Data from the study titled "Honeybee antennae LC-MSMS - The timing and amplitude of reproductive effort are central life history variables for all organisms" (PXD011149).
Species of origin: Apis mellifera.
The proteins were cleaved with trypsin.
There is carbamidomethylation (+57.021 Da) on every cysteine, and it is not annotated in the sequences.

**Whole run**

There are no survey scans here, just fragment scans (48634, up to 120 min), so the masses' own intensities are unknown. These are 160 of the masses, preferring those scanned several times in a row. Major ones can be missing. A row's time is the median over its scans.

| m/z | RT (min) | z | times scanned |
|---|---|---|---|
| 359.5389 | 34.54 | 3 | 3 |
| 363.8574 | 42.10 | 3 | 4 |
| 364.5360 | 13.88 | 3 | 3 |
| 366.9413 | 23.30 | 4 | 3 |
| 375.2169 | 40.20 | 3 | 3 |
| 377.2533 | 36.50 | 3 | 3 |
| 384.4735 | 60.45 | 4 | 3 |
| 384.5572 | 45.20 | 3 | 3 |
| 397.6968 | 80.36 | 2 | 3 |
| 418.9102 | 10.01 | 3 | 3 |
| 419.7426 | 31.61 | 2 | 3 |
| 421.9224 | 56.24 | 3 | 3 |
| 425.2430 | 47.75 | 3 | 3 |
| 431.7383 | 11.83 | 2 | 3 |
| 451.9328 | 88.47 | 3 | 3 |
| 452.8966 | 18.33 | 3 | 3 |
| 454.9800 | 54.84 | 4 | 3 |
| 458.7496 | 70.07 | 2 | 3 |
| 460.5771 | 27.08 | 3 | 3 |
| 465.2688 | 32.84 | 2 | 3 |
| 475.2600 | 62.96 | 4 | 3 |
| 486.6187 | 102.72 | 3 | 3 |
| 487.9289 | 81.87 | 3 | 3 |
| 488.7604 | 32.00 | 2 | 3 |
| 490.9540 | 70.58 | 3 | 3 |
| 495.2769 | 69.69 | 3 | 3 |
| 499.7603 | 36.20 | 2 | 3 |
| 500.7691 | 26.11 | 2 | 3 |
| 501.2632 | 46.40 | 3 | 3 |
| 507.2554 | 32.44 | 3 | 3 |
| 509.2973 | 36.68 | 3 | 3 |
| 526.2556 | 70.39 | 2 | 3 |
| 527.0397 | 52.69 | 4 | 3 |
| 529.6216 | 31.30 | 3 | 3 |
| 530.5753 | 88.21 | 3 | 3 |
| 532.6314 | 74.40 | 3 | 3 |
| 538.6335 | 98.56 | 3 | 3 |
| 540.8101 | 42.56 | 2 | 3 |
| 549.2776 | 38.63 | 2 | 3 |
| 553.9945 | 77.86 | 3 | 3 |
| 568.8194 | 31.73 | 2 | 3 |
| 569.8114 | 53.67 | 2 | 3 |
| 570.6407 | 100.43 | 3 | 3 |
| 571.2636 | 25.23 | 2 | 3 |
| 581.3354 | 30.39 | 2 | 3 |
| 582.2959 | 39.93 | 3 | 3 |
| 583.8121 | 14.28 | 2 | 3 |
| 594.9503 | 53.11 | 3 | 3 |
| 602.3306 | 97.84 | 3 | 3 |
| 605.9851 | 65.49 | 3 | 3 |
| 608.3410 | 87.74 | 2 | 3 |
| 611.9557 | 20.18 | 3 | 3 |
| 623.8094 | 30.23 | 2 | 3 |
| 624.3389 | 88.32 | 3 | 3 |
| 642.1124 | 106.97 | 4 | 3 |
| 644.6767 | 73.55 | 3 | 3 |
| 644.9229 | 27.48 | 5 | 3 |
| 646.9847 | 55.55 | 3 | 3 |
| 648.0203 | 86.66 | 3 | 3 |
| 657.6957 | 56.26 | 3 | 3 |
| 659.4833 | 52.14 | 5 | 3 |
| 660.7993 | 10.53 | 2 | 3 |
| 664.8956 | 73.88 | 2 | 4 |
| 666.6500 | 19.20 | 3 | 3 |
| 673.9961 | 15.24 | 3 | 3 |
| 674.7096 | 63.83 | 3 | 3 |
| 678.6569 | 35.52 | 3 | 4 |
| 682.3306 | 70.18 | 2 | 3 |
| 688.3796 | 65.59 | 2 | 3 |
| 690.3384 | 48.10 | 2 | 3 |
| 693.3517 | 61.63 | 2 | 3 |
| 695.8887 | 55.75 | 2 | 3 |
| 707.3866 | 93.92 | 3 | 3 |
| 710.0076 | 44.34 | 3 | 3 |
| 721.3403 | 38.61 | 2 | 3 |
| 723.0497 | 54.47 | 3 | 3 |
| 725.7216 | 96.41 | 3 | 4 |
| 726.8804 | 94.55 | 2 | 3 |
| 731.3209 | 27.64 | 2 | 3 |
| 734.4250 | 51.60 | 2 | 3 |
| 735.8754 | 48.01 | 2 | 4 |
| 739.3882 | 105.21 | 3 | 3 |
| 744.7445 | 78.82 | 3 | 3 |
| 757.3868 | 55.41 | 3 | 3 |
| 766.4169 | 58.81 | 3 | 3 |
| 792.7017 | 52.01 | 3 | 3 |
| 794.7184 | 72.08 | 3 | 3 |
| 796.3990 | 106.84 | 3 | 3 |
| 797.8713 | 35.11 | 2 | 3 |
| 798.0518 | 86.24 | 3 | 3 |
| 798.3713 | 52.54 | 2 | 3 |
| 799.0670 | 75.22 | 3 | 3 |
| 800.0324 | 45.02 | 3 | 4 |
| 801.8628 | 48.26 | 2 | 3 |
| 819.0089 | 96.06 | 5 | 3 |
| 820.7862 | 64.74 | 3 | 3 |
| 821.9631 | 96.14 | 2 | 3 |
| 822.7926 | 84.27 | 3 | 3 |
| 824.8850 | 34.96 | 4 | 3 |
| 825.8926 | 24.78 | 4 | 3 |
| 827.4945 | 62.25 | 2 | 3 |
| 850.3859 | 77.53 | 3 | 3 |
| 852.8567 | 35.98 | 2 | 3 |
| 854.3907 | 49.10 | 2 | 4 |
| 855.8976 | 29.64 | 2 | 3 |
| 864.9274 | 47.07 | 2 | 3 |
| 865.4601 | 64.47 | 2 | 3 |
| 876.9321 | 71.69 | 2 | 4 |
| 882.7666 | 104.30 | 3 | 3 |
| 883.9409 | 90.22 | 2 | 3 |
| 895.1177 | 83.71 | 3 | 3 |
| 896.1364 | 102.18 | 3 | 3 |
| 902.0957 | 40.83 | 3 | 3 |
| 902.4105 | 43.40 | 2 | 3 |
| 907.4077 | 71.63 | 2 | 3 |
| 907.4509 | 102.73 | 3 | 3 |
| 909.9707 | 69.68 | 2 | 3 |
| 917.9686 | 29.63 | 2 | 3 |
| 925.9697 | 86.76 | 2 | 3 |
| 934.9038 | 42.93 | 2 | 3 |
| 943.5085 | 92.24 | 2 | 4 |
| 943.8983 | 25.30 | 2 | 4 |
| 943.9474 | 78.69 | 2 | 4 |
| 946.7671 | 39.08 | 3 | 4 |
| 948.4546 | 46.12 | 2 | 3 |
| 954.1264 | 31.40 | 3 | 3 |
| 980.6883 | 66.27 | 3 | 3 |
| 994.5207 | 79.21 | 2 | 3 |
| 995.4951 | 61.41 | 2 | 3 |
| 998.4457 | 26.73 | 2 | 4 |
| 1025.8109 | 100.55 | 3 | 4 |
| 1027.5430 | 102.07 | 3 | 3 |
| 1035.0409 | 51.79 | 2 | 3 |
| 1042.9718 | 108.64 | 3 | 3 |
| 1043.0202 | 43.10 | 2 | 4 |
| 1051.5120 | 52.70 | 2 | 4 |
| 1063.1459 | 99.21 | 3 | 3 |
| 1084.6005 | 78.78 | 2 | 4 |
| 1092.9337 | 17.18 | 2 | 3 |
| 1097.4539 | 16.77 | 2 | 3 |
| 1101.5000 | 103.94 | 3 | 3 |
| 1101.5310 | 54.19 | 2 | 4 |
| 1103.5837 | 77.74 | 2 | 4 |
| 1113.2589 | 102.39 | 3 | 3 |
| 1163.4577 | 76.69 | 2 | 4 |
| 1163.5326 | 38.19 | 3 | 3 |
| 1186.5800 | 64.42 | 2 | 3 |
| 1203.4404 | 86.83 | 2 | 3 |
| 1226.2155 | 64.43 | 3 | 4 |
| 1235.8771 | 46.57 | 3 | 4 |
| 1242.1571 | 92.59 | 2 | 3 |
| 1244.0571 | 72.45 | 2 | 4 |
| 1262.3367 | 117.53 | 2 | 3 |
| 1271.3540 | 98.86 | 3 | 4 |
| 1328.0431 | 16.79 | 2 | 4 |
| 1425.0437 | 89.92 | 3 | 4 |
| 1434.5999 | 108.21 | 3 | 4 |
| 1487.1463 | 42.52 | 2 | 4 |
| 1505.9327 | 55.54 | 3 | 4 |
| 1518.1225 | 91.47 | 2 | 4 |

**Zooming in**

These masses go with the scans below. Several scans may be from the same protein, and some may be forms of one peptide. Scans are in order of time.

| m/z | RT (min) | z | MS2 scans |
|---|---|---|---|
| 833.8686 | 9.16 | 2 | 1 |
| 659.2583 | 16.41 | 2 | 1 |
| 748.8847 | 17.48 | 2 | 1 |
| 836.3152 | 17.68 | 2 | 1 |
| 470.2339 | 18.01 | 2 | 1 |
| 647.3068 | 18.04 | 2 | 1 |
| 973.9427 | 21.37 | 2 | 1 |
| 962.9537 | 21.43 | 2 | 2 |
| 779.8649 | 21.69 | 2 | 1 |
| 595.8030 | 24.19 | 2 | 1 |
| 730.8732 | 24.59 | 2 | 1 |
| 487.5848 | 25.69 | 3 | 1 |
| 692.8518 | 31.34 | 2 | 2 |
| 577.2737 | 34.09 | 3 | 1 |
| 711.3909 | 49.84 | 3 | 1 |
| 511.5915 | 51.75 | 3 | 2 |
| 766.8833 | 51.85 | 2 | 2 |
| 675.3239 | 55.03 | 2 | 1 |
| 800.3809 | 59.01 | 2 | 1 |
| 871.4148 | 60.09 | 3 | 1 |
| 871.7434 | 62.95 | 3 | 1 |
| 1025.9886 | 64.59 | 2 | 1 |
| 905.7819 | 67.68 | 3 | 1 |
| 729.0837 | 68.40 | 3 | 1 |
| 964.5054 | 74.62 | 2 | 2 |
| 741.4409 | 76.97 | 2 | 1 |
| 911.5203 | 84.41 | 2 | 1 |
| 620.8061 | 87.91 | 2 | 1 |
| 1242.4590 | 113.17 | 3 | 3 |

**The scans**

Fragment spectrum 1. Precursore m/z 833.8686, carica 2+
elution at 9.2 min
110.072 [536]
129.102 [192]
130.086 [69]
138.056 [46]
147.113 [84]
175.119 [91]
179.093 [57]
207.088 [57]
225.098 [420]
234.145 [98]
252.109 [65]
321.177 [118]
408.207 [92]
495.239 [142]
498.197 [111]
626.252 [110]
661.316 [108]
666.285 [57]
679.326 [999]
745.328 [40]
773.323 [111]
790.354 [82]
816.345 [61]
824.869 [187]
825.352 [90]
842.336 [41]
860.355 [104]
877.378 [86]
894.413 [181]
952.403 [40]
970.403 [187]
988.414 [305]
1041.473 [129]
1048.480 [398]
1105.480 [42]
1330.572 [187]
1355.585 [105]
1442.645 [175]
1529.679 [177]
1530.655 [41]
Annotation:
110.072 → immonium H
129.102 → y1-H2O
130.086 → y1-NH3
147.113 → y1
207.088 → b2-H2O
225.098 → b2
234.145 → y2
321.177 → y3
408.207 → y4
495.239 → y5
498.197 → b5
626.252 → b6
661.316 → y7-H2O
679.326 → y7
745.328 → a7
773.323 → b7
790.354 → y8-NH3
824.869 → precursor-H2O 2+
825.352 → precursor-NH3 2+
842.336 → b8-H2O
860.355 → b8
877.378 → y9-NH3
894.413 → y9
970.403 → b9-H2O
988.414 → b9
1041.473 → y10
1355.585 → y13
1442.645 → y14
1529.679 → y15
Candidate: HSSGEQFSQPSSSSSK
How sure: very strong, 99%
Close rivals: none in contention
From: Signal recognition particle 19 kDa protein (LOC727473, A0A7M7SRG2)

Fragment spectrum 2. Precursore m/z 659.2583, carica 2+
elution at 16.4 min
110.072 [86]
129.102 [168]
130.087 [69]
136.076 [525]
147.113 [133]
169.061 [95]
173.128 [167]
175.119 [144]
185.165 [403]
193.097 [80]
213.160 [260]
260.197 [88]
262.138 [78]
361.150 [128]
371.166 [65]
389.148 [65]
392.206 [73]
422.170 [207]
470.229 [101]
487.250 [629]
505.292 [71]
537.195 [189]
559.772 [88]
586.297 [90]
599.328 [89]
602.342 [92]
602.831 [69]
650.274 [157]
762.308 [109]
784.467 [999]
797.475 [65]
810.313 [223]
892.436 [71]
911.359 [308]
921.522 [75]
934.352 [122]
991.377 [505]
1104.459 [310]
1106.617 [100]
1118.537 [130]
Annotation:
129.102 → y1-H2O
130.087 → y1-NH3
136.076 → immonium Y
147.113 → y1
169.061 → b2-H2O
262.138 → y2
389.148 → b4-H2O
422.170 → y3
537.195 → y4
650.274 → y5
810.313 → y6
911.359 → y7
Candidate: EGGYTCLDCDK
How sure: very strong, 99%
Close rivals: none in contention
From: Cysteine-rich with EGF-like domain protein 2 (LOC410877, A0A7M7R801)
Another precursor seems to contribute: IVIGGDCDPNEK, 2+, precursor 658.81. Ions: b2 213.160, y4 487.250, y6 762.308, y8 934.352, y9 991.377, y10 1104.459

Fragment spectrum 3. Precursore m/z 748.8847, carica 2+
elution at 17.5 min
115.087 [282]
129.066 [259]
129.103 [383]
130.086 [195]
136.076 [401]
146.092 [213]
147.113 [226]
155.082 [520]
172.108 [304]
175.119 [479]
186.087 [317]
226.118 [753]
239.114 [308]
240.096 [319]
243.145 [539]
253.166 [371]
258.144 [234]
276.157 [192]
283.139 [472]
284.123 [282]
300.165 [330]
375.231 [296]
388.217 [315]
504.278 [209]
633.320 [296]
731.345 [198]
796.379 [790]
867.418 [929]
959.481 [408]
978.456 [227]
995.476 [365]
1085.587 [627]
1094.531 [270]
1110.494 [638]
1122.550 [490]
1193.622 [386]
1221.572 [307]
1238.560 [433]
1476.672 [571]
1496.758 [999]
Annotation:
129.103 → y1-H2O
130.086 → y1-NH3
136.076 → immonium Y
147.113 → y1
258.144 → y2-H2O
276.157 → y2
375.231 → y3
959.481 → b9
1122.550 → b10
Candidate: SLTRPSTESYVEK
How sure: strong, 90%
Close rivals: none in contention
From: Uncharacterized protein LOC113218812 isoform X1 (LOC113218812, A0A7M7L734)

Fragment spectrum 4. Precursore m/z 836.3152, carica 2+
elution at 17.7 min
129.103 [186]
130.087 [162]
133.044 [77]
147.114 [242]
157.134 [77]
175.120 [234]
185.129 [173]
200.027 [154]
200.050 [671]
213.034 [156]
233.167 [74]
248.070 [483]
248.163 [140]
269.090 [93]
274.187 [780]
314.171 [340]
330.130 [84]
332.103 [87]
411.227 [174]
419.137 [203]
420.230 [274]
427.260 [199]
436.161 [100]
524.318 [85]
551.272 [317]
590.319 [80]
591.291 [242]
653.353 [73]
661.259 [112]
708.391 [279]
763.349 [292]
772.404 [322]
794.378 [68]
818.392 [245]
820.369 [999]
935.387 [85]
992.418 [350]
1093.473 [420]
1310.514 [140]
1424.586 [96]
Annotation:
129.103 → y1-H2O
130.087 → y1-NH3
133.044 → immonium C(cam)
147.114 → y1
248.070 → b2
332.103 → internal-CNG
419.137 → b4
420.230 → y3
551.272 → y4
763.349 → y6
820.369 → y7
935.387 → y8
992.418 → y9
1093.473 → y10
1310.514 → y12
1424.586 → y13
Candidate: SCNGCTGDGPDMCIK
How sure: very strong, 99%
Close rivals: none in contention
From: Cysteine-rich with EGF-like domain protein 2 (LOC410877, A0A7M7R801)

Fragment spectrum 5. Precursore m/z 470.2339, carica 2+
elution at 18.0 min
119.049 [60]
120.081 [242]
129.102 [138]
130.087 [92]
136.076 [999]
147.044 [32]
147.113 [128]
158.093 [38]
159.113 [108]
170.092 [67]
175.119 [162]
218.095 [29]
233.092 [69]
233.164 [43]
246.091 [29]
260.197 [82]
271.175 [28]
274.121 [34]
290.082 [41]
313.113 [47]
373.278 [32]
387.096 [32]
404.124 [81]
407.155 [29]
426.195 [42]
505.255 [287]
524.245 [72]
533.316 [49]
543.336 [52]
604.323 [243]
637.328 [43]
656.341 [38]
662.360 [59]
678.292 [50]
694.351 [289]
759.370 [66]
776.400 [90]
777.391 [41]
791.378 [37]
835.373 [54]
Annotation:
129.102 → y1-H2O
130.087 → y1-NH3
136.076 → immonium Y
147.113 → y1
260.197 → y2
373.278 → y3
404.124 → internal-NEC
407.155 → b3
533.316 → y4
662.360 → y5
759.370 → y6-NH3
776.400 → y6
Candidate: YNECILK
How sure: very strong, 99%
Close rivals: none in contention
From: OBP20 (Q1W634)

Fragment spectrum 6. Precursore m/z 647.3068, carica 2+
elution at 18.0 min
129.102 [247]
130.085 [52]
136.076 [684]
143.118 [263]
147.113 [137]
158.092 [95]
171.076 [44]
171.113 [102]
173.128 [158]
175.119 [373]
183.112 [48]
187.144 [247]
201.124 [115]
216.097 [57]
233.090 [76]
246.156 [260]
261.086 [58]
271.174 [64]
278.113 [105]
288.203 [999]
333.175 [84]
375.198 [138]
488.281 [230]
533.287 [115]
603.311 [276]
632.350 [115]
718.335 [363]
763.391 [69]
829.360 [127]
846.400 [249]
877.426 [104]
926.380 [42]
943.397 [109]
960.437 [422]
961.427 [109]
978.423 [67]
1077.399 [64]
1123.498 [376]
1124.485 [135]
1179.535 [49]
Annotation:
136.076 → immonium Y
143.118 → a2
158.092 → y1-NH3
171.113 → b2
175.119 → y1
246.156 → y2
278.113 → internal-YN
375.198 → y3
488.281 → y4
603.311 → y5
718.335 → y6
846.400 → y7
960.437 → y8
1123.498 → y9
Candidate: AVYNQDDIEAR
How sure: very strong, 99%
Close rivals: none in contention
From: Probable hydroxyacid-oxoacid transhydrogenase, mitochondrial (LOC100577856, A0A7M7MPS4)

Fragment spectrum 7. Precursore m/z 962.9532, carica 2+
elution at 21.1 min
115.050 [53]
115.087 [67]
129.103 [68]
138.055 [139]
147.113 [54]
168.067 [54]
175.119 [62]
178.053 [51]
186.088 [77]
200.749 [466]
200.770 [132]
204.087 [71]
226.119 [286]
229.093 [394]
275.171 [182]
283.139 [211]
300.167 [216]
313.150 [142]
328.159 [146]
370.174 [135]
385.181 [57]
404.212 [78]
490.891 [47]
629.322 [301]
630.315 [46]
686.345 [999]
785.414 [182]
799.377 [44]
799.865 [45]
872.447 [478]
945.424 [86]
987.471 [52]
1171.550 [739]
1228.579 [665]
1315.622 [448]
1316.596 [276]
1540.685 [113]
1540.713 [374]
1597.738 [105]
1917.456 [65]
Annotation:
175.119 → y1
229.093 → b2
300.167 → a3
328.159 → b3
385.181 → b4
799.377 → y13 2+
1540.713 → y12
1597.738 → y13
Candidate: NNVGQHEGVINDYYFR
How sure: very weak, 30%
Close rivals: other (moderate, 70%)
From: a variant or close relative of FERM domain-containing protein 5 isoform X1 (LOC727460, A0A7M7SSF6), if the peptide is right

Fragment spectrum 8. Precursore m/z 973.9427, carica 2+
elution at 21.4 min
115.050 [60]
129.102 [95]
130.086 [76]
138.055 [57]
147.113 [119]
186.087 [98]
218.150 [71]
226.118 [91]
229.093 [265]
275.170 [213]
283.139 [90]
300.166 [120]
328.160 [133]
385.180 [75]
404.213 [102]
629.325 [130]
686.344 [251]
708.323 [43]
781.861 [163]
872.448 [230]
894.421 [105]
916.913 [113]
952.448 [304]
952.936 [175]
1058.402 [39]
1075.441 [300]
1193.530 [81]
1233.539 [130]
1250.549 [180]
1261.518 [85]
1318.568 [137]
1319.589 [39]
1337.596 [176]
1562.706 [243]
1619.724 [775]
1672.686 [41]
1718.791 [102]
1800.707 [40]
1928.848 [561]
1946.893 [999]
Annotation:
229.093 → b2
300.166 → a3
328.160 → b3
385.180 → b4
781.861 → y12 2+
916.913 → y15 2+
1562.706 → y12
1619.724 → y13
1718.791 → y14
Candidate: NNVGQHEGVINDYYFR, carrying a sodium ion in place of a proton (+21.982 Da) at an undetermined site
How sure: weak, 40%
Close rivals: other (weak, 60%)
From: a variant or close relative of FERM domain-containing protein 5 isoform X1 (LOC727460, A0A7M7SSF6), if the peptide is right

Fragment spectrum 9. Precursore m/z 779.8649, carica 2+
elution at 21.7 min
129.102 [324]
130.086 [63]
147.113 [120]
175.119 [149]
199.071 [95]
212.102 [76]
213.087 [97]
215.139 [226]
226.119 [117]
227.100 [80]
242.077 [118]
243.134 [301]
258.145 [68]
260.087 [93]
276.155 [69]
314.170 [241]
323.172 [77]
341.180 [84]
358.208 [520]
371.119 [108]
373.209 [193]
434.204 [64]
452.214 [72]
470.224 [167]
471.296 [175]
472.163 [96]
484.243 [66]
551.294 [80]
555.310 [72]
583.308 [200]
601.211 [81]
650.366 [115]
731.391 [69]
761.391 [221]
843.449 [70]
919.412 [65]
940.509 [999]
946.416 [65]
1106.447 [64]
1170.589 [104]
Annotation:
129.102 → y1-H2O
130.086 → y1-NH3
147.113 → y1
212.102 → internal-PN
215.139 → internal-EL-CO
227.100 → internal-EP
242.077 → b3-H2O
243.134 → internal-EL
260.087 → b3
341.180 → y3-NH3
358.208 → y3
371.119 → b4-H2O
470.224 → internal-PGSVE
471.296 → y4
472.163 → b5-H2O
583.308 → y5-NH3
601.211 → b6-H2O
843.449 → y8
940.509 → y9
1170.589 → y11
Candidate: DGSETEPGSVELPNK
How sure: very strong, 99%
Close rivals: none in contention
From: Regulator of chromosome condensation (RCC1, A0A7M6UWD5)

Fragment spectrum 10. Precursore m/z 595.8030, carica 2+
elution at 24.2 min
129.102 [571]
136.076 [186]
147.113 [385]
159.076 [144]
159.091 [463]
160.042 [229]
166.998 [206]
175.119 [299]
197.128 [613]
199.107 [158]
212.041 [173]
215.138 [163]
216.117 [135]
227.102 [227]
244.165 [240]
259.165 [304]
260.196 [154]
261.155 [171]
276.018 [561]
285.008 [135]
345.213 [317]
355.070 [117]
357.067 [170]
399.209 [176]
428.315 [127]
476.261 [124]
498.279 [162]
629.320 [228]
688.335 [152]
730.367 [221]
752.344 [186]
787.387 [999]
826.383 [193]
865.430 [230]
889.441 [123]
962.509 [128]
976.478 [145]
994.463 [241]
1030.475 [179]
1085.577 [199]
Annotation:
129.102 → y1-H2O
136.076 → immonium Y
147.113 → y1
197.128 → b2
345.213 → y3
752.344 → y6
865.430 → y7
994.463 → y8
Candidate: VPELYEDPTK
How sure: very strong, 99%
Close rivals: none in contention
From: Uncharacterized protein LOC113218812 isoform X1 (LOC113218812, A0A7M7L734)

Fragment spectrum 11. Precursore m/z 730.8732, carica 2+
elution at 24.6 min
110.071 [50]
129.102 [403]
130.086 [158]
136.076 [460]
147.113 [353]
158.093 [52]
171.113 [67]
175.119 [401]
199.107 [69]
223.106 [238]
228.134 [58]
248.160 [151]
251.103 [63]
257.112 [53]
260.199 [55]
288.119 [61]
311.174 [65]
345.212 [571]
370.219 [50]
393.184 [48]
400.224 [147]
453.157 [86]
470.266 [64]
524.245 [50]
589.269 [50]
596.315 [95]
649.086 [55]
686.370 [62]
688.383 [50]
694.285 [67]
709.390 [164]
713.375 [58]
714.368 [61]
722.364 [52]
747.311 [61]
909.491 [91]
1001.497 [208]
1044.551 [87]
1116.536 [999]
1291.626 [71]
Annotation:
129.102 → y1-H2O
130.086 → y1-NH3
136.076 → immonium Y
147.113 → y1
171.113 → internal-PT-CO
199.107 → internal-PT
248.160 → y2
345.212 → y3
370.219 → b3
596.315 → b5
709.390 → b6
722.364 → precursor-NH3 2+
1001.497 → b8
1116.536 → b9
Candidate: NRVPELYEDPTK
How sure: very strong, 99%
Close rivals: none in contention
From: Uncharacterized protein LOC113218812 isoform X1 (LOC113218812, A0A7M7L734)

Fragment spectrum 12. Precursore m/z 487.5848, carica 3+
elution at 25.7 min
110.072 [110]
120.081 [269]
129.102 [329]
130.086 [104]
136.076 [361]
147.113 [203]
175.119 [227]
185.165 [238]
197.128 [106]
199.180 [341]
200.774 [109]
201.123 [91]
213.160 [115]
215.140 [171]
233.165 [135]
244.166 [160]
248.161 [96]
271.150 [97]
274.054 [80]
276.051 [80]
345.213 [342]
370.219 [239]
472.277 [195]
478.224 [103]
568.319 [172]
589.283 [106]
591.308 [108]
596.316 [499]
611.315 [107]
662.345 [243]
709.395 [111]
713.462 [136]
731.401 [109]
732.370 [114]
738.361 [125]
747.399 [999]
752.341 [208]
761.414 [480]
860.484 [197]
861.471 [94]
The same neutral mass as scan 11, at another charge. The peaks in common include that scan's b3, b5, b6, y1, y2 and y3.
Annotation:
129.102 → y1-H2O
130.086 → y1-NH3
136.076 → immonium Y
147.113 → y1
248.161 → y2
271.150 → b2
345.213 → y3
370.219 → b3
568.319 → a5
589.283 → y5
596.316 → b5
709.395 → b6
752.341 → y6
Candidate: NRVPELYEDPTK
How sure: very strong, 99%
Close rivals: none in contention
From: Uncharacterized protein LOC113218812 isoform X1 (LOC113218812, A0A7M7L734)

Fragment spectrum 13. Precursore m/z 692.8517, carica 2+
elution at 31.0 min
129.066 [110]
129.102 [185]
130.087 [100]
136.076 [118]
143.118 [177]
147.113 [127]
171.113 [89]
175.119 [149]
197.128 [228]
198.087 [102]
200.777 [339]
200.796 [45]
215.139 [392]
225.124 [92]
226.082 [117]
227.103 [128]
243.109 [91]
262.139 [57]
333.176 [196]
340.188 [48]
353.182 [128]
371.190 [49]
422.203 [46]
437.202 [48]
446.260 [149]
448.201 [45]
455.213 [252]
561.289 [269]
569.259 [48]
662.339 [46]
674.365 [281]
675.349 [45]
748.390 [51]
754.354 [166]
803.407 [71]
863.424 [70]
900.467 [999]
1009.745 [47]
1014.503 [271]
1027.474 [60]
Annotation:
129.102 → y1-H2O
130.087 → y1-NH3
147.113 → y1
215.139 → a2
225.124 → b2-H2O
227.103 → internal-PE
243.109 → internal-QN
262.139 → y2
333.176 → y3
340.188 → internal-PEL
353.182 → b3-H2O
371.190 → b3
446.260 → y4
455.213 → internal-PELD
561.289 → y5
674.365 → y6
803.407 → y7
900.467 → y8
1014.503 → y9
Candidate: EIQNPELDLADK
How sure: very strong, 99%
Close rivals: none in contention
From: Ras suppressor protein 1 isoform X1 (LOC412148, A0A7M7GLL7)

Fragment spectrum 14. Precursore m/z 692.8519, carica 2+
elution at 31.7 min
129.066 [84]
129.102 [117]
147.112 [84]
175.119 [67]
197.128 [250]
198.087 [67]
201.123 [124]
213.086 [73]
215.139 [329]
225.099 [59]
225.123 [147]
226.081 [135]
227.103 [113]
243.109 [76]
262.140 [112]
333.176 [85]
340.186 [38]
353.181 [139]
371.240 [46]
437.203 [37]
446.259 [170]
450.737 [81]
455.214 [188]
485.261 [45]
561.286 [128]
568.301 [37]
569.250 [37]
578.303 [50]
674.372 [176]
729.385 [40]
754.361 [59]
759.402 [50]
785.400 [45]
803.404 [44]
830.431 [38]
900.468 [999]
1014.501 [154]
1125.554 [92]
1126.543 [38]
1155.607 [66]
The same precursor as scan 13. The peaks in common include that scan's y2, y3, y4, y5, y6, y7, y8 and y9.
Annotation:
129.102 → y1-H2O
147.112 → y1
215.139 → a2
225.123 → b2-H2O
227.103 → internal-PE
243.109 → internal-QN
262.140 → y2
333.176 → y3
340.186 → internal-PEL
353.181 → b3-H2O
446.259 → y4
450.737 → y8 2+
455.214 → internal-PELD
561.286 → y5
568.301 → internal-PELDL
674.372 → y6
785.400 → y7-H2O
803.404 → y7
900.468 → y8
1014.501 → y9
1125.554 → y10-NH3
Candidate: EIQNPELDLADK
How sure: very strong, 99%
Close rivals: none in contention
From: Ras suppressor protein 1 isoform X1 (LOC412148, A0A7M7GLL7)

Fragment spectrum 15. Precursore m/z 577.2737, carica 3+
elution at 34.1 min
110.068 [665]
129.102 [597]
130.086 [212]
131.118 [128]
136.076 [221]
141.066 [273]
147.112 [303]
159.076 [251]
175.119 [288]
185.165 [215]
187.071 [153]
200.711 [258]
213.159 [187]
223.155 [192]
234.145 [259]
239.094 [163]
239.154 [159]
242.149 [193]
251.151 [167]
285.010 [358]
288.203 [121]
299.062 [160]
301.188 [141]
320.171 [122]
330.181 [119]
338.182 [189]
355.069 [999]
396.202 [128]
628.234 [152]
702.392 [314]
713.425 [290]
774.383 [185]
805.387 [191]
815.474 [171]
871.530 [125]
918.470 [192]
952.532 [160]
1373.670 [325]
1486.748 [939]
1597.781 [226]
Annotation:
110.068 → immonium H
129.102 → y1-H2O
130.086 → y1-NH3
147.112 → y1
159.076 → a2
187.071 → b2
234.145 → y2
805.387 → y7
918.470 → y8
Candidate: GETQCHVLAEELESK
How sure: strong, 90%
Close rivals: none in contention
From: Cysteine-rich with EGF-like domain protein 2 (LOC410877, A0A7M7R801)

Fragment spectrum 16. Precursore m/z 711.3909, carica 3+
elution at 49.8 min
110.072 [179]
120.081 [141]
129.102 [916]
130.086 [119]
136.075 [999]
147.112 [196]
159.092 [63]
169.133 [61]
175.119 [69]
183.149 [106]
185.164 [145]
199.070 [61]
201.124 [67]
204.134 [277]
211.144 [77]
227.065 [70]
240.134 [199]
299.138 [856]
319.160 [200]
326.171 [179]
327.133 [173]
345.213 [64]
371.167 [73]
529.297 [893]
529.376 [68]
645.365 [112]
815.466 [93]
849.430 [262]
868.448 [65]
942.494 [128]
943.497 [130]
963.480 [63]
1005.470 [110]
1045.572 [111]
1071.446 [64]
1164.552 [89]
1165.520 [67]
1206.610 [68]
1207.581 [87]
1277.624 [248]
Annotation: nothing assigned
Candidate: unknown

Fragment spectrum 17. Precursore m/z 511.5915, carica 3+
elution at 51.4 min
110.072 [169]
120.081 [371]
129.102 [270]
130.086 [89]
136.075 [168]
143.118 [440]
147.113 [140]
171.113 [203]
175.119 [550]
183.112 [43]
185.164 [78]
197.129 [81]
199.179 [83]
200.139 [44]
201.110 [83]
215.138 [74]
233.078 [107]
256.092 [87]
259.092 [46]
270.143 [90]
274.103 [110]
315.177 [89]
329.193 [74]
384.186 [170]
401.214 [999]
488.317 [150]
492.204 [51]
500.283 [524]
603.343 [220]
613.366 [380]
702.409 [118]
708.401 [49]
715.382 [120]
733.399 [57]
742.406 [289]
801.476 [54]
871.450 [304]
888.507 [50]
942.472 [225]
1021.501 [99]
Annotation:
120.081 → immonium F
143.118 → a2
171.113 → b2
175.119 → y1
197.129 → internal-VP
201.110 → y3 2+
256.092 → internal-ASD-H2O
259.092 → internal-EE
274.103 → internal-ASD
384.186 → y3-NH3
401.214 → y3
500.283 → y4
613.366 → y5
742.406 → y6
871.450 → y7
Candidate: AVASDFAEEIVPER
How sure: very strong, 99%
Close rivals: none in contention
From: Uncharacterized protein LOC113218812 isoform X1 (LOC113218812, A0A7M7L734)

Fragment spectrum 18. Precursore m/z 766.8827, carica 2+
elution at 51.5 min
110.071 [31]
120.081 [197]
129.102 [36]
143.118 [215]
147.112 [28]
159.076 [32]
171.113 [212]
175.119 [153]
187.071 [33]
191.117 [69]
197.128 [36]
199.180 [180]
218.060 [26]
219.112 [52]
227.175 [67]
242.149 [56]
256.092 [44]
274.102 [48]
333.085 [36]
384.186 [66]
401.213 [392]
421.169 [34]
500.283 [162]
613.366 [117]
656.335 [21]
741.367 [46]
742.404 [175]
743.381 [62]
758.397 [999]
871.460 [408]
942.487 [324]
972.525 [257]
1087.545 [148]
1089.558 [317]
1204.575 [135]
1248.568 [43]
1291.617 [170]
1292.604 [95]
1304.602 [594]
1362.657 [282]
The same neutral mass as scan 17, in a different charge state and at about the same time. Recurring here: scan 17's b2, y1, y3, y4, y5, y6 and y7.
Annotation:
120.081 → immonium F
143.118 → a2
159.076 → internal-AS
171.113 → b2
175.119 → y1
191.117 → internal-FA-CO
197.128 → internal-VP
219.112 → internal-FA
242.149 → b3
256.092 → internal-ASD-H2O
274.102 → internal-ASD
384.186 → y3-NH3
401.213 → y3
421.169 → internal-ASDF
500.283 → y4
613.366 → y5
742.404 → y6
871.460 → y7
942.487 → y8
1089.558 → y9
1204.575 → y10
1291.617 → y11
1362.657 → y12
Candidate: AVASDFAEEIVPER
How sure: very strong, 99%
Close rivals: none in contention
From: Uncharacterized protein LOC113218812 isoform X1 (LOC113218812, A0A7M7L734)

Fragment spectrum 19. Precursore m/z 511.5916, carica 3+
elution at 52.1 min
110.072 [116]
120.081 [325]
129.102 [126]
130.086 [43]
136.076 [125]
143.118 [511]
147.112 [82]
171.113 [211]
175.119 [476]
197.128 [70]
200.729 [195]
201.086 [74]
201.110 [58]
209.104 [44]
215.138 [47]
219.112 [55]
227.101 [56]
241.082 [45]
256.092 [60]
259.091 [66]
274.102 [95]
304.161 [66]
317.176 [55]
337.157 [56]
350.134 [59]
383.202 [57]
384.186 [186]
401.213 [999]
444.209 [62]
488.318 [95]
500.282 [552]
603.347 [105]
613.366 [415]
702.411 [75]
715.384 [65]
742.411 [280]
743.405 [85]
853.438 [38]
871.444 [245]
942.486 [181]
The same precursor as scan 17. Shared peaks include that scan's b2, y1, y3, y3 2+, y4, y5, y6 and y7.
Annotation:
120.081 → immonium F
143.118 → a2
171.113 → b2
175.119 → y1
197.128 → internal-VP
201.086 → internal-AE
201.110 → y3 2+
219.112 → internal-FA
227.101 → internal-PE
241.082 → internal-EE-H2O
256.092 → internal-ASD-H2O
259.091 → internal-EE
274.102 → internal-ASD
304.161 → y2
350.134 → internal-SDF
383.202 → y3-H2O
384.186 → y3-NH3
401.213 → y3
444.209 → b5
500.282 → y4
613.366 → y5
742.411 → y6
853.438 → y7-H2O
871.444 → y7
942.486 → y8
Candidate: AVASDFAEEIVPER
How sure: very strong, 99%
Close rivals: none in contention
From: Uncharacterized protein LOC113218812 isoform X1 (LOC113218812, A0A7M7L734)

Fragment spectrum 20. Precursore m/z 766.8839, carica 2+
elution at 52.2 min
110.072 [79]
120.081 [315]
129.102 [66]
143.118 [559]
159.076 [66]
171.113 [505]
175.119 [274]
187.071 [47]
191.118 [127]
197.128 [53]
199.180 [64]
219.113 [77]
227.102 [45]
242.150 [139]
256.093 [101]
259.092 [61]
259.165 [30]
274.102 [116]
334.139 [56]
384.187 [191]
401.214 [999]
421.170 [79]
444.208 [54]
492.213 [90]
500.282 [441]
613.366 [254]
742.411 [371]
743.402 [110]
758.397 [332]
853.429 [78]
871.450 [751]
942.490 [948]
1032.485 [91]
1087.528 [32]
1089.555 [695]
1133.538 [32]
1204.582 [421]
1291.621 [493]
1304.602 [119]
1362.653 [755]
Same neutral mass as scan 19, in a different charge state and at about the same time. The peaks in common include scan 19's b5, y1, y3, y4, y5, y6, y7 and y8.
Annotation:
120.081 → immonium F
143.118 → a2
159.076 → internal-AS
171.113 → b2
175.119 → y1
191.118 → internal-FA-CO
197.128 → internal-VP
219.113 → internal-FA
227.102 → internal-PE
242.150 → b3
256.093 → internal-ASD-H2O
259.092 → internal-EE
274.102 → internal-ASD
334.139 → internal-DFA
384.187 → y3-NH3
401.214 → y3
421.170 → internal-ASDF
444.208 → b5
500.282 → y4
613.366 → y5
742.411 → y6
871.450 → y7
942.490 → y8
1089.555 → y9
1204.582 → y10
1291.621 → y11
1362.653 → y12
Candidate: AVASDFAEEIVPER
How sure: very strong, 99%
Close rivals: none in contention
From: Uncharacterized protein LOC113218812 isoform X1 (LOC113218812, A0A7M7L734)

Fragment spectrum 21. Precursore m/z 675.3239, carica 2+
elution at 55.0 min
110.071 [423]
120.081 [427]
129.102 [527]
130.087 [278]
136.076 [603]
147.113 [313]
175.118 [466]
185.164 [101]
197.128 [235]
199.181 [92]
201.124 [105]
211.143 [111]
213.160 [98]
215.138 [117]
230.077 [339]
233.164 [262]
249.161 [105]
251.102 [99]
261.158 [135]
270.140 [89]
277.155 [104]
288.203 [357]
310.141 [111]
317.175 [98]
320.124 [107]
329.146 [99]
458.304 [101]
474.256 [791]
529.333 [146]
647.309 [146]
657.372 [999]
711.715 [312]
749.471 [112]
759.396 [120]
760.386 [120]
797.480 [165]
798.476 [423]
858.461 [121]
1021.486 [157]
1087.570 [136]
Annotation:
120.081 → immonium F
129.102 → y1-H2O
130.087 → y1-NH3
136.076 → immonium Y
147.113 → y1
230.077 → b2
329.146 → b3
647.309 → y5
760.386 → y6
1021.486 → y8
Candidate: NDVNFLSYYSK
How sure: very strong, 99%
Close rivals: none in contention
From: Uncharacterized protein LOC113218812 isoform X1 (LOC113218812, A0A7M7L734)

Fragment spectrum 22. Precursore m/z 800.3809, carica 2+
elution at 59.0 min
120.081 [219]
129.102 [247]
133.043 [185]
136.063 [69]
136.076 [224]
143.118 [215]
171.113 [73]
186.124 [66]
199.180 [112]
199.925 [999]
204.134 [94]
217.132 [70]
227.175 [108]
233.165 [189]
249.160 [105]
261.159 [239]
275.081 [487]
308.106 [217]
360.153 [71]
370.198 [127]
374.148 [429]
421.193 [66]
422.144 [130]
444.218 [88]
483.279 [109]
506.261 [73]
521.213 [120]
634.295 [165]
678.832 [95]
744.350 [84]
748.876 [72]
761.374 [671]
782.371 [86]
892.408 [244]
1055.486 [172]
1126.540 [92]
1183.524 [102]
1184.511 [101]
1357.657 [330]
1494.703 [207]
Annotation: nothing assigned
Candidate: unidentified

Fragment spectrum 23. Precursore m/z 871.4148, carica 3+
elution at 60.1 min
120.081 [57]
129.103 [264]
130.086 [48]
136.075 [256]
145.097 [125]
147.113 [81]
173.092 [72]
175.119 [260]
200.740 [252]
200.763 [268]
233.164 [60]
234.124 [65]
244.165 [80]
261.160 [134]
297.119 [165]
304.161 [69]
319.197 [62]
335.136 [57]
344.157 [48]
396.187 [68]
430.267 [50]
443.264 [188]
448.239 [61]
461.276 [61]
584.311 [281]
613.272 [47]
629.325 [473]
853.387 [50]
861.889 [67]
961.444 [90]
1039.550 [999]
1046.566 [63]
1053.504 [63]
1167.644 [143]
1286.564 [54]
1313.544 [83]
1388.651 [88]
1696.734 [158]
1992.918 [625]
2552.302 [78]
Annotation:
129.103 → y1-H2O
130.086 → y1-NH3
136.075 → immonium Y
145.097 → a2
147.113 → y1
173.092 → b2
319.197 → y3
335.136 → internal-NGY
344.157 → b4
448.239 → y4
961.444 → y17 2+
1053.504 → y19 2+
1992.918 → y18
Candidate: TANGYIASETTDVEDVRNEVEATK
How sure: strong, 90%
Close rivals: none in contention
From: FERM domain-containing protein 5 isoform X1 (LOC727460, A0A7M7SSF6)

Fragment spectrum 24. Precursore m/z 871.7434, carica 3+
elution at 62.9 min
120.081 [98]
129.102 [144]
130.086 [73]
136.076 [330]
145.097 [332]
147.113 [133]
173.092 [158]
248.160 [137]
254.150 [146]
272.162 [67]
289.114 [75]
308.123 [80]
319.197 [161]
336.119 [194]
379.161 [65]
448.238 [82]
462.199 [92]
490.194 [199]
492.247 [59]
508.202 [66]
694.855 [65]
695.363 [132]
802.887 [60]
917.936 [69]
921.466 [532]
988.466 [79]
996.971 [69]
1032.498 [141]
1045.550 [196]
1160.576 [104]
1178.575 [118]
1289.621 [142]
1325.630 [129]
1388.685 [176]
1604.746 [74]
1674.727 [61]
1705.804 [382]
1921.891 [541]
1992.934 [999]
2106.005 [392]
Compared with scan 23, the neutral mass is about 0.99 Da heavier. Recurring here: that scan's b2, y1, y3, y4 and y18.
Annotation:
129.102 → y1-H2O
130.086 → y1-NH3
136.076 → immonium Y
145.097 → a2
147.113 → y1
173.092 → b2
248.160 → y2
254.150 → internal-IAS-H2O
272.162 → internal-IAS
319.197 → y3
336.119 → internal-N(deam)GY
448.238 → y4
490.194 → b5-H2O
508.202 → b5
694.855 → y12 2+
802.887 → y14 2+
917.936 → y16 2+
988.466 → y18-NH3 2+
996.971 → y18 2+
1045.550 → y9
1160.576 → y10
1289.621 → y11
1388.685 → y12
1604.746 → y14
1705.804 → y15
1921.891 → y17
1992.934 → y18
2106.005 → y19
Candidate: TAN(deam)GYIASETTDVEDVRNEVEATK
How sure: strong, 90%
Close rivals: none in contention
From: FERM domain-containing protein 5 isoform X1 (LOC727460, A0A7M7SSF6)

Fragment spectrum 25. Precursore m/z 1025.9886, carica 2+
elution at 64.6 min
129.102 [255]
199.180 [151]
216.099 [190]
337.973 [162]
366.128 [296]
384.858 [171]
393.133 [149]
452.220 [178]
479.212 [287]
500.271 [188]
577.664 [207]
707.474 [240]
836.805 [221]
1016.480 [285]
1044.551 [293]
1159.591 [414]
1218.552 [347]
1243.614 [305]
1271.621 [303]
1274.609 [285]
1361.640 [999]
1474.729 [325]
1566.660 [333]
Annotation: nothing assigned
Candidate: not identified

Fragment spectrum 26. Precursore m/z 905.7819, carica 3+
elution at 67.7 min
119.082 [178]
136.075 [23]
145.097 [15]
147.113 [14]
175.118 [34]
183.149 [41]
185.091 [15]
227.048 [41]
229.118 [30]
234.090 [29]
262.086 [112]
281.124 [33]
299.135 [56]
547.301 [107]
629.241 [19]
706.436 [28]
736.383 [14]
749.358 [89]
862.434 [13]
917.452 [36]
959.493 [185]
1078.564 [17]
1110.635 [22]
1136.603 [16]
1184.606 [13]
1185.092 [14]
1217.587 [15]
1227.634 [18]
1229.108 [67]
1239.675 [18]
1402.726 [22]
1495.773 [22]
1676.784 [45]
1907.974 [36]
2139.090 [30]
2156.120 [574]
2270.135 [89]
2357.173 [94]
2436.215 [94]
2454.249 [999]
Annotation:
136.075 → immonium Y
175.118 → y1
185.091 → internal-PS
234.090 → a2
262.086 → b2
281.124 → internal-PSN-H2O
299.135 → internal-PSN
547.301 → y4
749.358 → y6
862.434 → y7
959.493 → y8
1078.564 → y19 2+
1136.603 → b10
1217.587 → y11
1227.634 → y22 2+
1676.784 → y15
2139.090 → y19-NH3
2156.120 → y19
2270.135 → y20
2357.173 → y21
2454.249 → y22
Candidate: TCPSNPILRPAYQGSNPISDVWSR
How sure: very strong, 99%
Close rivals: none in contention
From: Probable hydroxyacid-oxoacid transhydrogenase, mitochondrial (LOC100577856, A0A7M7MPS4)

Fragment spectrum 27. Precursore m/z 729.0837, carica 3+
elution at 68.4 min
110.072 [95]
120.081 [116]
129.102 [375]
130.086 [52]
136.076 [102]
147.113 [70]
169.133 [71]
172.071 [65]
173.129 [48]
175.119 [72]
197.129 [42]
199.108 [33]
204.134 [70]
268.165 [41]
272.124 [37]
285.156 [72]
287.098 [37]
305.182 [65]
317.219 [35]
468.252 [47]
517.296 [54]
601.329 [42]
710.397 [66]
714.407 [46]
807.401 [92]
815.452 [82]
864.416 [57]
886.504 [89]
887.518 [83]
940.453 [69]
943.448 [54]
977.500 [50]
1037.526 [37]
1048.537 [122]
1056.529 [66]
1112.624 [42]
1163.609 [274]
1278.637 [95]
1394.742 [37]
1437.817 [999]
Annotation:
110.072 → immonium H
175.119 → y1
197.129 → b4-NH3 2+
468.252 → y8-NH3 2+
601.329 → y5
714.407 → y6
815.452 → y7
1048.537 → y9-H2O
1163.609 → y10
1278.637 → y11
Candidate: ALKPTLGLIDPNHTLSLPER
How sure: strong, 90%
Close rivals: none in contention
From: Probable hydroxyacid-oxoacid transhydrogenase, mitochondrial (LOC100577856, A0A7M7MPS4)

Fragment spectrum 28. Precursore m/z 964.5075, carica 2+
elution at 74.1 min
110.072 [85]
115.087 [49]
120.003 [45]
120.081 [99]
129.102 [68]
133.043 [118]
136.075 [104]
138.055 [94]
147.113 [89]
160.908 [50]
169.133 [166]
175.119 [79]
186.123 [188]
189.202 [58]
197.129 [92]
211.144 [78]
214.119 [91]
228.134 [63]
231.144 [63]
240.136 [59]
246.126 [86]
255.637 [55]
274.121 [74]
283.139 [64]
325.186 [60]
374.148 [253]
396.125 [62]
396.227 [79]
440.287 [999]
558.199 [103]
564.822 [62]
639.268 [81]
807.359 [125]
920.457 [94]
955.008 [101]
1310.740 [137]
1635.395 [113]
Annotation:
129.102 → y1-H2O
133.043 → immonium C(cam)
147.113 → y1
169.133 → internal-PV-CO
186.123 → a2
197.129 → internal-PV
211.144 → internal-LP
214.119 → b2
228.134 → internal-NL
246.126 → internal-CL-CO
274.121 → internal-CL
325.186 → internal-NLP
374.148 → b3
440.287 → y4
1310.740 → y12
Candidate: NVCLMTDSNLINLPPVK
How sure: moderate, 75%
Close rivals: other (very weak, 25%)
From: Probable hydroxyacid-oxoacid transhydrogenase, mitochondrial (LOC100577856, A0A7M7MPS4), if the peptide is right

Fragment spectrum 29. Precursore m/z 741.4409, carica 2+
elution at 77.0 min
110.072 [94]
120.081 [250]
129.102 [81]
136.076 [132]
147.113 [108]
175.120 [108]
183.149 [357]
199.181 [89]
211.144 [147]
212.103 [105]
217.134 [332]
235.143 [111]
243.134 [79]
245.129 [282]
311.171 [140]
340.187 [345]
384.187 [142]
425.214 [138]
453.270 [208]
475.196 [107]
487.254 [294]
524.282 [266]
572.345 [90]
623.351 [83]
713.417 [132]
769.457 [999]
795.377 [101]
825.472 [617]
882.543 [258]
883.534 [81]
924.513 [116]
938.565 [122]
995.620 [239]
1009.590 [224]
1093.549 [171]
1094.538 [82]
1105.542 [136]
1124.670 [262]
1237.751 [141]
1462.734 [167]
Annotation:
120.081 → immonium F
129.102 → y1-H2O
147.113 → y1
183.149 → internal-PI-CO
211.144 → internal-PI
212.103 → internal-PN
217.134 → a2
243.134 → internal-IE
245.129 → b2
311.171 → internal-PNV
340.187 → internal-PIE
425.214 → internal-PNVN
453.270 → internal-PIEI
487.254 → b4
524.282 → internal-PNVNV
623.351 → internal-PNVNVV
713.417 → b6
769.457 → y7
882.543 → y8
924.513 → b8
995.620 → y9
1124.670 → y10
1237.751 → y11
Candidate: FPIEILPNVNVVK
How sure: very strong, 99%
Close rivals: none in contention
From: Regulator of chromosome condensation (RCC1, A0A7M6UWD5)

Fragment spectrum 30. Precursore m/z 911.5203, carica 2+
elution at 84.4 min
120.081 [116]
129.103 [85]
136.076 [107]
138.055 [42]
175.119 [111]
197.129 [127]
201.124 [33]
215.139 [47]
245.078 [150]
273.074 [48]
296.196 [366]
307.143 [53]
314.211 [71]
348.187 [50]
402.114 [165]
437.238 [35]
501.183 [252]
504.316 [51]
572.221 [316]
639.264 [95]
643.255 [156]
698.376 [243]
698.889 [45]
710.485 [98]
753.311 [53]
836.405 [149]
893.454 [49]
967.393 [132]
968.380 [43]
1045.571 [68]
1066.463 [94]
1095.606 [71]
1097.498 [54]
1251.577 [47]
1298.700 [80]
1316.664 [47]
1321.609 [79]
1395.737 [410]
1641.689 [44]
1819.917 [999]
Annotation:
129.103 → y1-H2O
197.129 → b2-H2O
215.139 → b2
296.196 → b3-H2O
314.211 → b3
348.187 → y3
437.238 → internal-LPPE
698.376 → y13 2+
1298.700 → y12
1395.737 → y13
Candidate: LTVLPPEIGNLDLVSNK
How sure: strong, 90%
Close rivals: none in contention
From: Ras suppressor protein 1 isoform X1 (LOC412148, A0A7M7GLL7)

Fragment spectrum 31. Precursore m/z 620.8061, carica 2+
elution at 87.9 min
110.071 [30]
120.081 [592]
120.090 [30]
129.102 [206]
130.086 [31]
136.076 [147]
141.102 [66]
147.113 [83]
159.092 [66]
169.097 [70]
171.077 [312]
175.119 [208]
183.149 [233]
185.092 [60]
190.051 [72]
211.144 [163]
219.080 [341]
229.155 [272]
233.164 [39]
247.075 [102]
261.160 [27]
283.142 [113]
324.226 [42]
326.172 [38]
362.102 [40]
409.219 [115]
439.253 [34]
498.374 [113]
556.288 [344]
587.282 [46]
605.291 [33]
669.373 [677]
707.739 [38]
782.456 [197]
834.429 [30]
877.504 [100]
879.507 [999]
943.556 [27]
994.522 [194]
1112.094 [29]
Annotation:
120.081 → immonium F
175.119 → y1
183.149 → internal-PI-CO
211.144 → internal-PI
219.080 → a2
233.164 → internal-LF-CO
247.075 → b2
261.160 → internal-LF
324.226 → internal-PIL
326.172 → internal-DPI
362.102 → b3
409.219 → y3
439.253 → internal-DPIL
556.288 → y4
669.373 → y5
782.456 → y6
879.507 → y7
Candidate: DMDPILFSFR
How sure: very strong, 99%
Close rivals: none in contention
From: FERM domain-containing protein 5 isoform X1 (LOC727460, A0A7M7SSF6)

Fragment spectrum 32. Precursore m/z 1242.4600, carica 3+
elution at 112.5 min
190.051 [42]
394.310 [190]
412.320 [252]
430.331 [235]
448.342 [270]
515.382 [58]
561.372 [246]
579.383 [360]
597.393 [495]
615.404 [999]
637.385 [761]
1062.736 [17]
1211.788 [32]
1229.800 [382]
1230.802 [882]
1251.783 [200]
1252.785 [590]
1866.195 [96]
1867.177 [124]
Annotation: nothing assigned
Candidate: no peptide assigned

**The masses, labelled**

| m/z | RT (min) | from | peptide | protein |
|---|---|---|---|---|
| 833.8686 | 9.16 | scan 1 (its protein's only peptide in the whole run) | HSSGEQFSQPSSSSSK | Signal recognition particle 19 kDa protein (A0A7M7SRG2) (rests on one peptide) |
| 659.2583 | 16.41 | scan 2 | EGGYTCLDCDK | Cysteine-rich with EGF-like domain protein 2 (A0A7M7R801) |
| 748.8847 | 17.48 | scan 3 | SLTRPSTESYVEK | Uncharacterized protein LOC113218812 isoform X1 (A0A7M7L734) |
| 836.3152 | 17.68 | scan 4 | SCNGCTGDGPDMCIK | Cysteine-rich with EGF-like domain protein 2 (A0A7M7R801) |
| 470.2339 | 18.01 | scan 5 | YNECILK | OBP20 (Q1W634) |
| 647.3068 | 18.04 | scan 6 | AVYNQDDIEAR | Probable hydroxyacid-oxoacid transhydrogenase, mitochondrial (A0A7M7MPS4) |
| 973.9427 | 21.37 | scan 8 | NNVGQHEGVINDYYFR with a sodium ion in place of a proton (+21.982 Da) (unlocalised) (only a guess) | a variant or close relative of FERM domain-containing protein 5 isoform X1 (A0A7M7SSF6), if the peptide is right |
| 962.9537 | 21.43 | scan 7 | NNVGQHEGVINDYYFR (only a guess) | a variant or close relative of FERM domain-containing protein 5 isoform X1 (A0A7M7SSF6), if the peptide is right |
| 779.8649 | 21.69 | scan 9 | DGSETEPGSVELPNK | RCC1 |
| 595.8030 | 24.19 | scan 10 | VPELYEDPTK | Uncharacterized protein LOC113218812 isoform X1 (A0A7M7L734) |
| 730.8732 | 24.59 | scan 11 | NRVPELYEDPTK | Uncharacterized protein LOC113218812 isoform X1 (A0A7M7L734) |
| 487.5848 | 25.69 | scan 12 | NRVPELYEDPTK | Uncharacterized protein LOC113218812 isoform X1 (A0A7M7L734) |
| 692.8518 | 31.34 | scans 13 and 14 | EIQNPELDLADK | Ras suppressor protein 1 isoform X1 (A0A7M7GLL7) |
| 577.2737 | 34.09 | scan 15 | GETQCHVLAEELESK | Cysteine-rich with EGF-like domain protein 2 (A0A7M7R801) |
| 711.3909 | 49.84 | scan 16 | not assigned | - |
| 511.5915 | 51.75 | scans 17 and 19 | AVASDFAEEIVPER | Uncharacterized protein LOC113218812 isoform X1 (A0A7M7L734) |
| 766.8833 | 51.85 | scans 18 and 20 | AVASDFAEEIVPER | Uncharacterized protein LOC113218812 isoform X1 (A0A7M7L734) |
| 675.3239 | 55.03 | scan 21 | NDVNFLSYYSK | Uncharacterized protein LOC113218812 isoform X1 (A0A7M7L734) |
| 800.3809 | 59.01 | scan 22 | not assigned | - |
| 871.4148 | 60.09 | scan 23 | TANGYIASETTDVEDVRNEVEATK | FERM domain-containing protein 5 isoform X1 (A0A7M7SSF6) |
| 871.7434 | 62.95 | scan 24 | TAN(deam)GYIASETTDVEDVRNEVEATK | FERM domain-containing protein 5 isoform X1 (A0A7M7SSF6) |
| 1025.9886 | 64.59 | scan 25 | not assigned | - |
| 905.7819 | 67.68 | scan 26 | TCPSNPILRPAYQGSNPISDVWSR | Probable hydroxyacid-oxoacid transhydrogenase, mitochondrial (A0A7M7MPS4) |
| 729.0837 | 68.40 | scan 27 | ALKPTLGLIDPNHTLSLPER | Probable hydroxyacid-oxoacid transhydrogenase, mitochondrial (A0A7M7MPS4) |
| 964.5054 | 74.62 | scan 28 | NVCLMTDSNLINLPPVK (uncertain) | Probable hydroxyacid-oxoacid transhydrogenase, mitochondrial (A0A7M7MPS4), if the peptide is right |
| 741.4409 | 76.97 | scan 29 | FPIEILPNVNVVK | RCC1 |
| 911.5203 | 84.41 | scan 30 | LTVLPPEIGNLDLVSNK | Ras suppressor protein 1 isoform X1 (A0A7M7GLL7) |
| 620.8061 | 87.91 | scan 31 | DMDPILFSFR | FERM domain-containing protein 5 isoform X1 (A0A7M7SSF6) |
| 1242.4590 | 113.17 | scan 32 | not assigned | - |

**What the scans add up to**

- Scans 2, 4 and 15: 3 peptides of Cysteine-rich with EGF-like domain protein 2 (LOC410877, A0A7M7R801). These scans cover residues 102-116 and 269-294 of its 380 residues.
- Scans 3, 10, 11, 12, 17, 18, 19, 20 and 21: 5 peptides of Uncharacterized protein LOC113218812 isoform X1 (LOC113218812, A0A7M7L734). These scans cover residues 165-177, 212-225, 294-304 and 318-329 of its 351 residues.
- Scans 6, 26 and 27: 3 peptides of Probable hydroxyacid-oxoacid transhydrogenase, mitochondrial (LOC100577856, A0A7M7MPS4). These scans cover residues 220-239, 265-288 and 301-311 of its 471 residues. Scan 28 may belong here too.
- Scans 9 and 29: 2 peptides of Regulator of chromosome condensation (RCC1, A0A7M6UWD5). These scans cover residues 114-128 and 171-183 of its 431 residues.
- Scans 13, 14 and 30: 2 peptides of Ras suppressor protein 1 isoform X1 (LOC412148, A0A7M7GLL7). These scans cover residues 33-44 and 235-251 of its 314 residues.
- Scans 23, 24 and 31: 2 peptides of FERM domain-containing protein 5 isoform X1 (LOC727460, A0A7M7SSF6). These scans cover residues 82-91 and 599-622 of its 768 residues. Scans 7 and 8 may belong here too.